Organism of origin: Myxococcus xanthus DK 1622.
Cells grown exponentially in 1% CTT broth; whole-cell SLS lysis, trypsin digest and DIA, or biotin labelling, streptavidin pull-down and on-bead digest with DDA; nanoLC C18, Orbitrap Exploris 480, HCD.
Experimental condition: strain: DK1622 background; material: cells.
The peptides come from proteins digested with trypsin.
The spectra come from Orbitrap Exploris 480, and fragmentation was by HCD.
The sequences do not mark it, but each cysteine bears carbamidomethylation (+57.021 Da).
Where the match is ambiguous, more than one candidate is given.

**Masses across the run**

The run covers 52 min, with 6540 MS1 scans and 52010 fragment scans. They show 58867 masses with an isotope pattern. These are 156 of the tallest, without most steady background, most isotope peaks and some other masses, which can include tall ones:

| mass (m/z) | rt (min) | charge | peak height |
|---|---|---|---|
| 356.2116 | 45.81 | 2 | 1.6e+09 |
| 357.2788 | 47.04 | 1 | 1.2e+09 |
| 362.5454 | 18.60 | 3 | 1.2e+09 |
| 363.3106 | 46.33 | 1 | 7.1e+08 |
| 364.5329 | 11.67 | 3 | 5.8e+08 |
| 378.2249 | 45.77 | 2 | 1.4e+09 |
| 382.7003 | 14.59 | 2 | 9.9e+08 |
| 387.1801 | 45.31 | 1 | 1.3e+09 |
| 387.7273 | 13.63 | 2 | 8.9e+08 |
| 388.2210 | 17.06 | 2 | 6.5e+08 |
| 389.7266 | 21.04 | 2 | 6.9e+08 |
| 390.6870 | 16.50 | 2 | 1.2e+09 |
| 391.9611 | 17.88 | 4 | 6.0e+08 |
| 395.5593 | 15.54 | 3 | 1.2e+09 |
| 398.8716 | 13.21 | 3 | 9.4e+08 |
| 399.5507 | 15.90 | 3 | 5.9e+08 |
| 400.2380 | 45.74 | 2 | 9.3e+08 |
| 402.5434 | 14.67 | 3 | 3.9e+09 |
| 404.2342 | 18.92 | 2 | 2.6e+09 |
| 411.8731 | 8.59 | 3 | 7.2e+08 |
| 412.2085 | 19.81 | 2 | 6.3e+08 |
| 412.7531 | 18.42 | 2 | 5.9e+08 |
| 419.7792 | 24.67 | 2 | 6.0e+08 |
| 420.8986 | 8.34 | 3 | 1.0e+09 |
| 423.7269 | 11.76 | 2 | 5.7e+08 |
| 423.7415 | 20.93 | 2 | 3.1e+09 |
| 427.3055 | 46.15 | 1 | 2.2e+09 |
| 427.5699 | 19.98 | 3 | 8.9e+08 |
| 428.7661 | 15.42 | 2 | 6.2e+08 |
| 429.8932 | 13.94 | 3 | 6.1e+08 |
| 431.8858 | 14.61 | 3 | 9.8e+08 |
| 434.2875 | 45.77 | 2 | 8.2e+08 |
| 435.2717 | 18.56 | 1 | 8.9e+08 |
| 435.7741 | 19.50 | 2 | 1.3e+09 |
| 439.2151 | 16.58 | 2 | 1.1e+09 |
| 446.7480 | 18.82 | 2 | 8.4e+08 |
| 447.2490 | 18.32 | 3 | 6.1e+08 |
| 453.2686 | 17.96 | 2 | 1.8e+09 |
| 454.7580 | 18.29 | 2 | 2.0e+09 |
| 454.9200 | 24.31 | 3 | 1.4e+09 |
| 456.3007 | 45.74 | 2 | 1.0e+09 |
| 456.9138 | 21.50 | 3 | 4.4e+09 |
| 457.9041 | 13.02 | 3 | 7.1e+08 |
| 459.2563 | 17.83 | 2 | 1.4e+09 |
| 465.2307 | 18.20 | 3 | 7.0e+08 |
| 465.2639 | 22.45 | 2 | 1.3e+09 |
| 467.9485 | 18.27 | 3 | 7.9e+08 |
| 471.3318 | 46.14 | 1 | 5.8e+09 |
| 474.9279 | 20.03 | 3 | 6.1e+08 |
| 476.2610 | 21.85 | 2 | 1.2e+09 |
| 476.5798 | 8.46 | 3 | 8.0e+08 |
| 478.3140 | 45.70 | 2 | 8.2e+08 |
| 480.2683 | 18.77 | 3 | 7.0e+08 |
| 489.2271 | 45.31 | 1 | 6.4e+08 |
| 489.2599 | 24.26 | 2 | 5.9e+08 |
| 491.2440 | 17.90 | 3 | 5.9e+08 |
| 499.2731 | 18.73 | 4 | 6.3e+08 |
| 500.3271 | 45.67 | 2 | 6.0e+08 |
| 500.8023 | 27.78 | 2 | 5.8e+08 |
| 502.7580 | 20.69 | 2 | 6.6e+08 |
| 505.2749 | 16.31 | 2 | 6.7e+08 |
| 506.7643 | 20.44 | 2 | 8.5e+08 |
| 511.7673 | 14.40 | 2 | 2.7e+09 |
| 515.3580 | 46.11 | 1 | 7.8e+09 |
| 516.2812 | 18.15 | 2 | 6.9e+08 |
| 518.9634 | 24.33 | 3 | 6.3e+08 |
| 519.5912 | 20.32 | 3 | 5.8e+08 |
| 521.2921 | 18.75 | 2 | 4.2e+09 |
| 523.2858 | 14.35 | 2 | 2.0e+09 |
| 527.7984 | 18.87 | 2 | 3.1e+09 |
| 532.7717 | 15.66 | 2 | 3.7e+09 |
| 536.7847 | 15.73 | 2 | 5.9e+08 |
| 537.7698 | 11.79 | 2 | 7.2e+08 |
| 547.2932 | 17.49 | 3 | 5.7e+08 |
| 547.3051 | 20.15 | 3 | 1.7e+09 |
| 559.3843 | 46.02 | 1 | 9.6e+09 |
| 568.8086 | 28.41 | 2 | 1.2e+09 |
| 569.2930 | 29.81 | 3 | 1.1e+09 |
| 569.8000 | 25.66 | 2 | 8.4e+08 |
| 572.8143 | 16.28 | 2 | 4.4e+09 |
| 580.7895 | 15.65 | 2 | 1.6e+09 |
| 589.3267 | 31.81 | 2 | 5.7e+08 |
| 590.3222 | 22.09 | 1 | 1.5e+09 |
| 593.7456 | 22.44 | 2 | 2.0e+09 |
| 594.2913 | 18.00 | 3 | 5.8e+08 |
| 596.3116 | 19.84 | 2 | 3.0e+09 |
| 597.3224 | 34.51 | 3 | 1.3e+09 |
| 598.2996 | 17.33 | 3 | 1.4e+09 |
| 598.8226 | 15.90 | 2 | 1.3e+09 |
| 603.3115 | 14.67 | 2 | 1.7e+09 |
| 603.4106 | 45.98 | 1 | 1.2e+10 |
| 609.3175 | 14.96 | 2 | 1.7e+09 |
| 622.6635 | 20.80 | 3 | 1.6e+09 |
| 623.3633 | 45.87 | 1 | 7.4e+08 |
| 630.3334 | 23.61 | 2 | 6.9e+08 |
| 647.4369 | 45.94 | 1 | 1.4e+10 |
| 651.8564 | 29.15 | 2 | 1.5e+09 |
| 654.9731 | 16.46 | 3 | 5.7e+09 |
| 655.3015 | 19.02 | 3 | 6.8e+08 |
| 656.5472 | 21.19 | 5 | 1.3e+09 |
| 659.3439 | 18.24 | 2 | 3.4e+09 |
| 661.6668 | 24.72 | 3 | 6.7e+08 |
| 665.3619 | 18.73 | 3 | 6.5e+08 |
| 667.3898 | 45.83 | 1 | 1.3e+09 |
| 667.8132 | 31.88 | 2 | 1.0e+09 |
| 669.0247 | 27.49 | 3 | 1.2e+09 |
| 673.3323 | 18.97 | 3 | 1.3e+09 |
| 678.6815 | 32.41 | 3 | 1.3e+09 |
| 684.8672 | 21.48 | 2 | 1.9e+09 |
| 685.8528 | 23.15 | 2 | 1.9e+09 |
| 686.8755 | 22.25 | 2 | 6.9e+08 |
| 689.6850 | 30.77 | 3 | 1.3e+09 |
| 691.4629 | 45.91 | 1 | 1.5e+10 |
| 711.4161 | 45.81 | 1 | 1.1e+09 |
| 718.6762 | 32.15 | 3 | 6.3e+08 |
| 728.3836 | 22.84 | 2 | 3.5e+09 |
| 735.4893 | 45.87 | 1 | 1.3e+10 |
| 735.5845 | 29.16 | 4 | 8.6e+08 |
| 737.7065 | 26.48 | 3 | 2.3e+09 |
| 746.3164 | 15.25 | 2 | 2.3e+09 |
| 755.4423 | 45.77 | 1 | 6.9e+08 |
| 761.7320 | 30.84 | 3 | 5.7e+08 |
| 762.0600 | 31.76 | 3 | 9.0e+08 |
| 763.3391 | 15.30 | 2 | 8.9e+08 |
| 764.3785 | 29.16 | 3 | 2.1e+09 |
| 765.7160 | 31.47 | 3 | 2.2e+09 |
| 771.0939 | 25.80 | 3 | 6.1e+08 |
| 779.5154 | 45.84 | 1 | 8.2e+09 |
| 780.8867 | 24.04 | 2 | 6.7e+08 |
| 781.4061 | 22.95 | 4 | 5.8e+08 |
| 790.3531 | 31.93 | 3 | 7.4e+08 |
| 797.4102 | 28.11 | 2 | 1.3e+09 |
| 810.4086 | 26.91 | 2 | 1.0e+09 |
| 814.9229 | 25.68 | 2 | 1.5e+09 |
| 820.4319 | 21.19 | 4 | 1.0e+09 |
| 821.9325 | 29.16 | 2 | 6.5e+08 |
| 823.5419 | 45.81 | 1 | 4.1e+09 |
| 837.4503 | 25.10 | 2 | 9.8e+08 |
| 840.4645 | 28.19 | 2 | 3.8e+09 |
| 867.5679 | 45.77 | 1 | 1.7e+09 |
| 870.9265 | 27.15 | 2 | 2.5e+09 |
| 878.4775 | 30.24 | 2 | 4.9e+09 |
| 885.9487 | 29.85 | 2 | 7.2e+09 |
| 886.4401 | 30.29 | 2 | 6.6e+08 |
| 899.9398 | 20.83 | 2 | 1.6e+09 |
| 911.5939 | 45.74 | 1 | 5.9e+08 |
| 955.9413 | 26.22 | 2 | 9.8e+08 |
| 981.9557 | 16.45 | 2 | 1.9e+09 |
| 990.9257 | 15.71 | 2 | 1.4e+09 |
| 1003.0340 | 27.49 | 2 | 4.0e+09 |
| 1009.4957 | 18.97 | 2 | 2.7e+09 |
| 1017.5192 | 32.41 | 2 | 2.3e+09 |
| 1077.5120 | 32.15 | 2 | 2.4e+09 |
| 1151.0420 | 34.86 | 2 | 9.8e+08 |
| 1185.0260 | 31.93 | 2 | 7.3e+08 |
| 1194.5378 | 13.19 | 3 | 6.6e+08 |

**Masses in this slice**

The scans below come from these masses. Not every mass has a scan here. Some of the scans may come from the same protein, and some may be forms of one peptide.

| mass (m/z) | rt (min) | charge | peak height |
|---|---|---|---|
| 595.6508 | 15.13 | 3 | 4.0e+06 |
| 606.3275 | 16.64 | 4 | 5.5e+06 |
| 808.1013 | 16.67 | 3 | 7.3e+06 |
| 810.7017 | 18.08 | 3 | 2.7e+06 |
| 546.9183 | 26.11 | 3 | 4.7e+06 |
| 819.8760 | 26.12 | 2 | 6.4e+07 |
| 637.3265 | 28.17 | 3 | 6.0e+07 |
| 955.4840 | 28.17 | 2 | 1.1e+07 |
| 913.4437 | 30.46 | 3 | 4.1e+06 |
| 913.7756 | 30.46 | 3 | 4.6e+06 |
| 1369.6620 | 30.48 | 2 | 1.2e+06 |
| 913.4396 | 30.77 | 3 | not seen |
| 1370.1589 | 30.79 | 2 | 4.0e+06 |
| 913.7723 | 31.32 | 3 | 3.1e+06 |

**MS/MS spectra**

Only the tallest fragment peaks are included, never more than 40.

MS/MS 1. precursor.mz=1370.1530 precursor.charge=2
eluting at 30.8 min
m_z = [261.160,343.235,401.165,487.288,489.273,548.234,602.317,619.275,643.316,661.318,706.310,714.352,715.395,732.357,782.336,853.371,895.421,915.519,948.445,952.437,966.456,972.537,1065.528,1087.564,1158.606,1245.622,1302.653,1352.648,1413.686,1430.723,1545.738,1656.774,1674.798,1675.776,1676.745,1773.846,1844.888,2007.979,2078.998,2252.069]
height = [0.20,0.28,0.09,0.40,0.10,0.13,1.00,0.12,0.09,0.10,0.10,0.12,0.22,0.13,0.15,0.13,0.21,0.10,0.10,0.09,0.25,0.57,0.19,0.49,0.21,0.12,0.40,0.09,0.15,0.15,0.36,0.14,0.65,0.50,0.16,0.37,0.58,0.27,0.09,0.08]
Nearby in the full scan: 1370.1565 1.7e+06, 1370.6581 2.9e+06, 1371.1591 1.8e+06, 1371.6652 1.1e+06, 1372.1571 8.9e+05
Identified fragments: none made
Interpretation: none found

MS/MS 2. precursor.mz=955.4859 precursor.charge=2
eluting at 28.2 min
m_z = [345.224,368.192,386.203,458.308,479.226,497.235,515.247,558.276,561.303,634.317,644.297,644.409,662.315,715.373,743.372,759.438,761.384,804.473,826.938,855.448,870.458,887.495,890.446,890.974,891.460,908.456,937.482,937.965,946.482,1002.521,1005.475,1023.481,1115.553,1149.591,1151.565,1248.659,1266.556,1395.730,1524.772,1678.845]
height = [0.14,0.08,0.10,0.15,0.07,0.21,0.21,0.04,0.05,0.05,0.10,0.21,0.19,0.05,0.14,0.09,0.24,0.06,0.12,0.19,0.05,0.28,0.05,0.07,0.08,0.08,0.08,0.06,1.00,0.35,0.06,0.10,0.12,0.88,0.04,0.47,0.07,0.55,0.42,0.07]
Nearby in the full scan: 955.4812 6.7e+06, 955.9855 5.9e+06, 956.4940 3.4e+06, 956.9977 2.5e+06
Identified fragments: 345.224: y3, 368.192: b4-18, 386.203: b4, 458.308: y4, 497.235: b5-18, 515.247: b5, 634.317: a6, 644.409: y6, 662.315: b6, 743.372: b7-18, 759.438: y7, 761.384: b7, 826.938: y14(2+), 855.448: y15(2+), 887.495: y8, 890.446: b8-18, 890.974: y16(2+), 908.456: b8, 946.482: precursor-18(2+), 1002.521: y9, 1005.475: b9-18, 1023.481: b9, 1149.591: y10, 1248.659: y11, 1266.556: b11, 1395.730: y12, 1524.772: y13, 1678.845: b15
Interpretation: EAGKEFVFDQDSVLIGR
ID confidence: very high, 99%
Also possible: none in contention
Source protein: FHA domain protein (MXAN_1361, Q1DCK5)

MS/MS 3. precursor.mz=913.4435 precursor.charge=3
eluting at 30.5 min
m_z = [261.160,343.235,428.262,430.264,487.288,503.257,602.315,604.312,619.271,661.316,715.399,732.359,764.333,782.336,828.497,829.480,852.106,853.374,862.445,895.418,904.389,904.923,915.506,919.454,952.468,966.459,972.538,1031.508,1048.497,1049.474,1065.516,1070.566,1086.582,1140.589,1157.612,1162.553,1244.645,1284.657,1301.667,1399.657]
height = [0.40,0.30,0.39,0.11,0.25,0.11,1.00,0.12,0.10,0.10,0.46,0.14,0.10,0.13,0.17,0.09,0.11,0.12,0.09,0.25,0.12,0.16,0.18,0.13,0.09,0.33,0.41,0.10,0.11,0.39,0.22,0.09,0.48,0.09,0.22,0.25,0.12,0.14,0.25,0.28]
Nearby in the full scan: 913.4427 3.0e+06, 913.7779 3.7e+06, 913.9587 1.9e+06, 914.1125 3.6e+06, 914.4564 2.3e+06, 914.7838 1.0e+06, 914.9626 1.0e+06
Identified fragments: 261.160: b2, 343.235: y3, 430.264: y4, 487.288: y5, 602.315: y6, 661.316: b6, 715.399: y7, 732.359: b7, 828.497: y8, 895.418: b8, 915.506: y9, 966.459: b9, 972.538: y10, 1065.516: b10, 1086.582: y11, 1140.589: y12-17, 1157.612: y12, 1244.645: y13, 1284.657: y14-17, 1301.667: y14
Interpretation: IFLDGDAYAVEDQGSANGSLIN[Deamidated]GSPVK
ID confidence: very high, 99%
Also possible: none in contention
Source protein: FHA domain protein (MXAN_1361, Q1DCK5)

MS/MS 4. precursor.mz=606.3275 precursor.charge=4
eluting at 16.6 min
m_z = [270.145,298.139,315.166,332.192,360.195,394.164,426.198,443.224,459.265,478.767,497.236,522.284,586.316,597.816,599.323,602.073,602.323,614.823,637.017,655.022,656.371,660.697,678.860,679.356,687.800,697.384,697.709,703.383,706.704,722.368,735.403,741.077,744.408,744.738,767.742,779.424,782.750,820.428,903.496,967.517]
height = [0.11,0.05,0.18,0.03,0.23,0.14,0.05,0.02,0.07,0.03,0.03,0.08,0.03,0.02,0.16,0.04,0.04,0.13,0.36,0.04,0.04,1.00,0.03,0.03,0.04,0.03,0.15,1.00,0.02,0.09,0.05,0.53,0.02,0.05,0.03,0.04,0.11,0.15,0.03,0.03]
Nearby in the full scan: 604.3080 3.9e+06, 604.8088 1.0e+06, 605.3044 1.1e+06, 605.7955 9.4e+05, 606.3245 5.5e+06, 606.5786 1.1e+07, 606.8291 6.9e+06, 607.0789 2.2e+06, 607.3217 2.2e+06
Identified fragments: 298.139: b3-17, 315.166: b3, 426.198: b4-17, 443.224: b4, 478.767: y9(2+), 497.236: b5-17, 522.284: y10(2+), 586.316: y11(2+), 599.323: y17(3+), 602.073: precursor-17(4+), 602.323: precursor-17(4+) isotope, 614.823: y12(2+), 637.017: y18(3+), 656.371: y6, 660.697: y19(3+), 678.860: y13(2+), 679.356: y13(2+) isotope, 703.383: y20(3+), 722.368: y14(2+), 741.077: y21(3+), 820.428: y16(2+)
Interpretation: SNLQALRPVSQGQSGSRPAAIER
ID confidence: very high, 99%
Also possible: none in contention
Source protein: FHA domain protein (MXAN_1361, Q1DCK5)

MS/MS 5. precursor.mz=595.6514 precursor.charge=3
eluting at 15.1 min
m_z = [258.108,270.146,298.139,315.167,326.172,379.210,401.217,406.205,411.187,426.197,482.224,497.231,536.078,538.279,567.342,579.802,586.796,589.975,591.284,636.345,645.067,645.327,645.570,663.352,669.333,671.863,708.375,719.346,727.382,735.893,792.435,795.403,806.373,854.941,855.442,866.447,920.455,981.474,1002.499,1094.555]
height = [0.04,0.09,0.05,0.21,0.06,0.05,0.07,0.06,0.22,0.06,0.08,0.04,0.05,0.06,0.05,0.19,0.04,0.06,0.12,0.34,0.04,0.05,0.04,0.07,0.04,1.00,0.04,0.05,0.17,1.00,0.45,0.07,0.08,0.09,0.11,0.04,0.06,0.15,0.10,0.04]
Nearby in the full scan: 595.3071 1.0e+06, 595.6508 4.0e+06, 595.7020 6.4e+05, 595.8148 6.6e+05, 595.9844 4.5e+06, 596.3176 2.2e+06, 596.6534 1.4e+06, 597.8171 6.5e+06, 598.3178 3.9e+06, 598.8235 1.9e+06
Identified fragments: 298.139: b3-17, 315.167: b3, 406.205: y4, 426.197: b4-17, 497.231: b5-17, 579.802: y11(2+), 589.975: precursor-17(3+), 591.284: y6, 636.345: y12(2+), 663.352: y13-17(2+), 671.863: y13(2+), 719.346: y7, 727.382: y14-17(2+), 735.893: y14(2+), 792.435: y15(2+), 806.373: y8, 1002.499: y10
Interpretation: SNLQALRPVSQGQSGSR
ID confidence: very high, 99%
Also possible: none in contention
Source protein: FHA domain protein (MXAN_1361, Q1DCK5)

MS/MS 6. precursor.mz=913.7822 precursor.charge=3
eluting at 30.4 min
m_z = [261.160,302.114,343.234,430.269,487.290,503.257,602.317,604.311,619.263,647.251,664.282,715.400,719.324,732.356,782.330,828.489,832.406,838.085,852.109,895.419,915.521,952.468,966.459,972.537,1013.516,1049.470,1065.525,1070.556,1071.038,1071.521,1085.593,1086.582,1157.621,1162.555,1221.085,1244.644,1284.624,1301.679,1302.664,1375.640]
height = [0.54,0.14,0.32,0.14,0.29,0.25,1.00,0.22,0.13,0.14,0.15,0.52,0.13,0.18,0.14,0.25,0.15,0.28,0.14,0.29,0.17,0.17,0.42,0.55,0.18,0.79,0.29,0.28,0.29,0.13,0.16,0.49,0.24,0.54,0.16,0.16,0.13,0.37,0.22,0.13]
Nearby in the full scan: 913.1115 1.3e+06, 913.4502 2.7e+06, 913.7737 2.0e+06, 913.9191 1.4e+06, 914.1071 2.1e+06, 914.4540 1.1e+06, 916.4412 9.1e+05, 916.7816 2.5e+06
Identified fragments: 261.160: b2, 343.234: y3, 430.269: y4, 487.290: y5, 602.317: y6, 715.400: y7, 732.356: b7, 828.489: y8, 895.419: b8, 915.521: y9, 966.459: b9, 972.537: y10, 1065.525: b10, 1086.582: y11, 1157.621: y12, 1244.644: y13, 1301.679: y14
Interpretation: IFLDGDAYAVEDQGSANGSLIN[Deamidated]GSPVK with an M+1 precursor
ID confidence: high, 90%
Also possible: none in contention
Source protein: FHA domain protein (MXAN_1361, Q1DCK5)

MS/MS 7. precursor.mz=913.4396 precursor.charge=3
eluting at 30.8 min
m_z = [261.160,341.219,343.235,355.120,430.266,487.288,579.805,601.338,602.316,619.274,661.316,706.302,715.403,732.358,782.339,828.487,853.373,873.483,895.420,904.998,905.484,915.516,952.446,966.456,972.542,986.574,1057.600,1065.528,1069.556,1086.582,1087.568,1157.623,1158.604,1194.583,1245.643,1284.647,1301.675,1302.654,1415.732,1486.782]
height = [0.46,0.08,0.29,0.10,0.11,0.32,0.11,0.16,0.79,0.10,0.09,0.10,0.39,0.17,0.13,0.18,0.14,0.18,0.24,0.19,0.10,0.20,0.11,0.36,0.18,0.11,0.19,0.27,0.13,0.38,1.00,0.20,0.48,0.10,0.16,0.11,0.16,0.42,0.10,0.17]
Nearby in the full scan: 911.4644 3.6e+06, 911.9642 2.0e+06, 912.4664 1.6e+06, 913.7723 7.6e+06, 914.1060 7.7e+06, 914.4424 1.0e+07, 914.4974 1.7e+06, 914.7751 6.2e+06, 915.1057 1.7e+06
The same precursor as scan 3 and at about the same time. The peaks in common include that scan's y6, y7, y8, y9, y10, y11, y12 and y14.
Identified fragments: 261.160: b2, 343.235: y3, 430.266: y4, 487.288: y5, 602.316: y6, 661.316: b6, 715.403: y7, 732.358: b7, 828.487: y8, 895.420: b8, 915.516: y9, 966.456: b9, 972.542: y10, 1065.528: b10, 1069.556: y11-17, 1086.582: y11, 1157.623: y12, 1194.583: b11, 1284.647: y14-17, 1301.675: y14
Interpretation: IFLDGDAYAVEDQGSANGSLIN[Deamidated]GSPVK
ID confidence: very high, 99%
Also possible: none in contention
Source protein: FHA domain protein (MXAN_1361, Q1DCK5)

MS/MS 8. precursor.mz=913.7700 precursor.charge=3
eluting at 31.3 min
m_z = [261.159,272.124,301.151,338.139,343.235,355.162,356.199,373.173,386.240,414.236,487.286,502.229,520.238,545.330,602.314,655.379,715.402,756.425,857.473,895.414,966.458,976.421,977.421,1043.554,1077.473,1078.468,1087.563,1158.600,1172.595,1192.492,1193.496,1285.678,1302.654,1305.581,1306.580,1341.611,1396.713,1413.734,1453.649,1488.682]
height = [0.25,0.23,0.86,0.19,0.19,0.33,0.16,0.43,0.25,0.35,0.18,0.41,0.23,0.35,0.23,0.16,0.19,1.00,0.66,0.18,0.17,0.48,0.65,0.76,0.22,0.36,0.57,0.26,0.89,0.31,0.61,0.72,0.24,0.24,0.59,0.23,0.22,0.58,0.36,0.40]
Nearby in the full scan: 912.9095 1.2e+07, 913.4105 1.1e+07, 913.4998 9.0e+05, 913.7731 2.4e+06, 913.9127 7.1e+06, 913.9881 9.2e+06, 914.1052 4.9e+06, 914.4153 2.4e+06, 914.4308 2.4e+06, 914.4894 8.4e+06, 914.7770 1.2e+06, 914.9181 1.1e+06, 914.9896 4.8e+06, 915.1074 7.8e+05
Identified fragments: none made
Interpretation: unassigned

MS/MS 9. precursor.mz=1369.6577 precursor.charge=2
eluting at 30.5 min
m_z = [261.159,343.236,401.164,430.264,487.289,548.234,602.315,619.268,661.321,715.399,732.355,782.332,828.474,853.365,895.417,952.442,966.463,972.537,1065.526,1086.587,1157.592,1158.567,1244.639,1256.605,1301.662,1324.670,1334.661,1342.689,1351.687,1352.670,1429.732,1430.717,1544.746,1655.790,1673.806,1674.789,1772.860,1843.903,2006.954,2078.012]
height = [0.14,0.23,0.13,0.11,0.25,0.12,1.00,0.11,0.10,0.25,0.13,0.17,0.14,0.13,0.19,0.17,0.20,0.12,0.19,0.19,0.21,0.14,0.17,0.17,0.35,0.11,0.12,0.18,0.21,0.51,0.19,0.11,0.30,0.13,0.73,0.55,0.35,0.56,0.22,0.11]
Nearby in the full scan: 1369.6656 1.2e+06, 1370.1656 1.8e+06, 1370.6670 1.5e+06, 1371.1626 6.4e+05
The same neutral mass as scan 7, at another charge and at about the same time. Shared peaks include that scan's y4, y5, y6, y7, y8, y10, y11 and y14.
Identified fragments: 261.159: b2, 343.236: y3, 401.164: int(LDGD), 430.264: y4, 487.289: y5, 602.315: y6, 661.321: b6, 715.399: y7, 732.355: b7, 828.474: y8, 895.417: b8, 966.463: b9, 972.537: y10, 1065.526: b10, 1086.587: y11, 1244.639: y13, 1301.662: y14, 1429.732: y15, 1544.746: y16, 1655.790: y17-18, 1673.806: y17, 1772.860: y18, 1843.903: y19, 2006.954: y20, 2078.012: y21
Interpretation: IFLDGDAYAVEDQGSANGSLIN[Deamidated]GSPVK
ID confidence: very high, 99%
Also possible: none in contention
Source protein: FHA domain protein (MXAN_1361, Q1DCK5)

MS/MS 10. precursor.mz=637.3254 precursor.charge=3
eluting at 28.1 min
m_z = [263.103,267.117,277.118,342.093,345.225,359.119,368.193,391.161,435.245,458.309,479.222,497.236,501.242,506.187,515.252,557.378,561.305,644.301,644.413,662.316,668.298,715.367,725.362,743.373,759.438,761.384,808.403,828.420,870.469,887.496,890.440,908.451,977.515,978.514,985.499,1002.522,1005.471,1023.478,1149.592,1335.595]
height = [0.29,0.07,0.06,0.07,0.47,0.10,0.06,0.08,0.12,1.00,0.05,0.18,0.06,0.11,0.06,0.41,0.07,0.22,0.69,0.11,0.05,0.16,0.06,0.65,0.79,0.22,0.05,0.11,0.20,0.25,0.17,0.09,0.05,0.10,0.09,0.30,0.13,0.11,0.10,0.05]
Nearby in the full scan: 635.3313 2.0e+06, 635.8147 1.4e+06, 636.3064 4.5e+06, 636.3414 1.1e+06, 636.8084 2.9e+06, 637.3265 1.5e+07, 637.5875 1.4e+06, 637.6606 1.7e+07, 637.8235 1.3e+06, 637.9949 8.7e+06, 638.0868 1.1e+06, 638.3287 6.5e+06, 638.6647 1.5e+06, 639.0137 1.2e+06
Same neutral mass as scan 2, in a different charge state and at about the same time. The peaks in common include scan 2's b9, y3, y4, y6, y7, y8, y9 and y10.
Identified fragments: 263.103: int(FD), 277.118: int(EF), 345.225: y3, 359.119: int(DQD), 368.193: b4-18, 391.161: int(FDQ), 435.245: y8-18(2+), 458.309: y4, 497.236: b5-18, 506.187: int(FDQD), 515.252: b5, 557.378: y5, 644.301: b6-18, 644.413: y6, 662.316: b6, 668.298: b12-18(2+), 743.373: b7-18, 759.438: y7, 761.384: b7, 870.469: y8-17, 887.496: y8, 890.440: b8-18, 908.451: b8, 985.499: y9-17, 1002.522: y9, 1005.471: b9-18, 1023.478: b9, 1149.592: y10, 1335.595: b12-18
Interpretation: EAGKEFVFDQDSVLIGR
ID confidence: very high, 99%
Also possible: none in contention
Source protein: FHA domain protein (MXAN_1361, Q1DCK5)

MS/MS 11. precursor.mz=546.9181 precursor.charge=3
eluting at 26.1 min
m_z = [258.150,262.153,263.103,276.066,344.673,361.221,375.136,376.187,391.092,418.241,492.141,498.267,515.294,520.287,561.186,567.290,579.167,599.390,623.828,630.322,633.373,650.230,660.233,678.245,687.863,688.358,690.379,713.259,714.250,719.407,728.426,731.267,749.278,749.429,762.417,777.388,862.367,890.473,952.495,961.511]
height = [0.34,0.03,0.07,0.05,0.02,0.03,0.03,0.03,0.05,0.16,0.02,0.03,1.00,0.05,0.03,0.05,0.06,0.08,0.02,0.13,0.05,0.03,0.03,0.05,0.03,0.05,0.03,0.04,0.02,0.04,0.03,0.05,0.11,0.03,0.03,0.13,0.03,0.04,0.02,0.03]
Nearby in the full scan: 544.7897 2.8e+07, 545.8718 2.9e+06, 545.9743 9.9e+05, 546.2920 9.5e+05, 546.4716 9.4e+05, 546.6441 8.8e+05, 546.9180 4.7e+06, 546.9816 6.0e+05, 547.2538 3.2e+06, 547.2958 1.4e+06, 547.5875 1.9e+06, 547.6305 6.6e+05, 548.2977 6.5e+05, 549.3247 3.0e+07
Identified fragments: 258.150: y5(2+), 262.153: y2, 263.103: int(FD), 276.066: int(DC), 361.221: y3, 375.136: int(CDV), 376.187: int(LFD), 391.092: int(DCD), 418.241: y4, 492.141: int(TDCD), 498.267: y5-17, 515.294: y5, 579.167: b5, 630.322: y6, 660.233: b6-18, 678.245: b6, 731.267: b7-18, 749.278: b7, 777.388: y7, 862.367: b8, 890.473: y8, 961.511: y9
Interpretation: STDCDVALFDPGVSR
ID confidence: very high, 99%
Also possible: none in contention
Source protein: FHA domain protein (MXAN_1361, Q1DCK5)

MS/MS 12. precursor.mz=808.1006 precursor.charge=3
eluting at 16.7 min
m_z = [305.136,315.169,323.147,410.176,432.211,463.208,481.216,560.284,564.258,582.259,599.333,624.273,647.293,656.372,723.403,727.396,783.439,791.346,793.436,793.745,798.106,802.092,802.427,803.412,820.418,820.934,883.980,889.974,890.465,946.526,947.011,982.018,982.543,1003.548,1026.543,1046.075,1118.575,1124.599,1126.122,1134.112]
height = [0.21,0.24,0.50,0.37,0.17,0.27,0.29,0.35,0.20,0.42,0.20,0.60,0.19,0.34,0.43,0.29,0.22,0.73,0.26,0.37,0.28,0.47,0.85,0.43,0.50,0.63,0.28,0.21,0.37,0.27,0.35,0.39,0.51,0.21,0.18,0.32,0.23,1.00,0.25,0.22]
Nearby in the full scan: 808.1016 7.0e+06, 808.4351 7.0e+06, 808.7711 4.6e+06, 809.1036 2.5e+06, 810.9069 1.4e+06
The same neutral mass as scan 4, in a different charge state and at about the same time. Recurring here: that scan's b3, y6 and y16(2+).
Identified fragments: 315.169: b3, 656.372: y6, 783.439: b7, 802.092: precursor-18(3+), 802.427: precursor-17(3+), 820.418: y16(2+), 883.980: b17(2+), 889.974: y17-17(2+), 946.526: y18-17(2+), 982.018: y19-17(2+), 1003.548: b20(2+), 1026.543: y10-17, 1046.075: y20-17(2+), 1124.599: b22(2+)
Interpretation: SNLQALRPVSQGQSGSRPAAIER
ID confidence: low, 60%
Also possible: none in contention
Source protein: FHA domain protein (MXAN_1361, Q1DCK5), if the peptide is right

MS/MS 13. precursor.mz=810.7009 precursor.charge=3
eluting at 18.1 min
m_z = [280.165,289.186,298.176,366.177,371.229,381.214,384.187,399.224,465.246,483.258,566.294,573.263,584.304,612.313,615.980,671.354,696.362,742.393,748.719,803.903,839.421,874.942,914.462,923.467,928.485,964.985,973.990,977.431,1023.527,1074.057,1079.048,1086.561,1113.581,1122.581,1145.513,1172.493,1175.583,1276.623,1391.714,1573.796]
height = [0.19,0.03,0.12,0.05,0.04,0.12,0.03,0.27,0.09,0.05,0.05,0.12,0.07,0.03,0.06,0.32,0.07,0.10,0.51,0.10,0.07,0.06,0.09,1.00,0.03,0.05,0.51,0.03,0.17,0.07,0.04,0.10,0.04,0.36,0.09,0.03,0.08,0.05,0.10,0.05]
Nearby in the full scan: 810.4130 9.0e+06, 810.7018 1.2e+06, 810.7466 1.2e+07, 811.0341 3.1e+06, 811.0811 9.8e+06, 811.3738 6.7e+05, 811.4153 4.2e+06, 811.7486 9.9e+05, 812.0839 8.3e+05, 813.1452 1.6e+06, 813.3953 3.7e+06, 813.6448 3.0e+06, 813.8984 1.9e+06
Identified fragments: 573.263: y12(2+), 977.431: y10, 1145.513: y12, 1172.493: b11
Interpretation: LTDEPATGEEELPAGAQEGDGSTR
ID confidence: very low, 35%
Also possible: none in contention
Source protein: FHA domain protein (MXAN_1361, Q1DCK5), if the peptide is right

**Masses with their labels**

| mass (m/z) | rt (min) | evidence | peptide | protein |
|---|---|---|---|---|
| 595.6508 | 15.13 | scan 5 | SNLQALRPVSQGQSGSR | FHA domain protein (Q1DCK5) |
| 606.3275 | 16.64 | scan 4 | SNLQALRPVSQGQSGSRPAAIER | FHA domain protein (Q1DCK5) |
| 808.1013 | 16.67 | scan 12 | SNLQALRPVSQGQSGSRPAAIER (uncertain) | FHA domain protein (Q1DCK5), if the peptide is right |
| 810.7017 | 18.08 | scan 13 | LTDEPATGEEELPAGAQEGDGSTR (only a guess) | FHA domain protein (Q1DCK5), if the peptide is right |
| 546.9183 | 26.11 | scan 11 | STDCDVALFDPGVSR | FHA domain protein (Q1DCK5) |
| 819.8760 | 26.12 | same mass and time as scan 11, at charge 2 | STDCDVALFDPGVSR | FHA domain protein (Q1DCK5) |
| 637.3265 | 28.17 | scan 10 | EAGKEFVFDQDSVLIGR | FHA domain protein (Q1DCK5) |
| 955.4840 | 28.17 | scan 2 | EAGKEFVFDQDSVLIGR | FHA domain protein (Q1DCK5) |
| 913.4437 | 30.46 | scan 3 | IFLDGDAYAVEDQGSANGSLIN[Deamidated]GSPVK | FHA domain protein (Q1DCK5) |
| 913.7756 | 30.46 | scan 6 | IFLDGDAYAVEDQGSANGSLIN[Deamidated]GSPVK with an M+1 precursor | FHA domain protein (Q1DCK5) |
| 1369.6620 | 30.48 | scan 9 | IFLDGDAYAVEDQGSANGSLIN[Deamidated]GSPVK | FHA domain protein (Q1DCK5) |
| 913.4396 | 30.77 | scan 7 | IFLDGDAYAVEDQGSANGSLIN[Deamidated]GSPVK | FHA domain protein (Q1DCK5) |
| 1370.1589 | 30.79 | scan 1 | no label | - |
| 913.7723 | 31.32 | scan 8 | no label | - |

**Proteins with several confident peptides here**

- Scans 2, 3, 4, 5, 6, 7, 9, 10 and 11: 5 peptides of FHA domain protein (MXAN_1361, Q1DCK5). These scans cover residues 12-43, 48-74 and 156-178 of its 523 residues. Scans 12 and 13 may belong here too.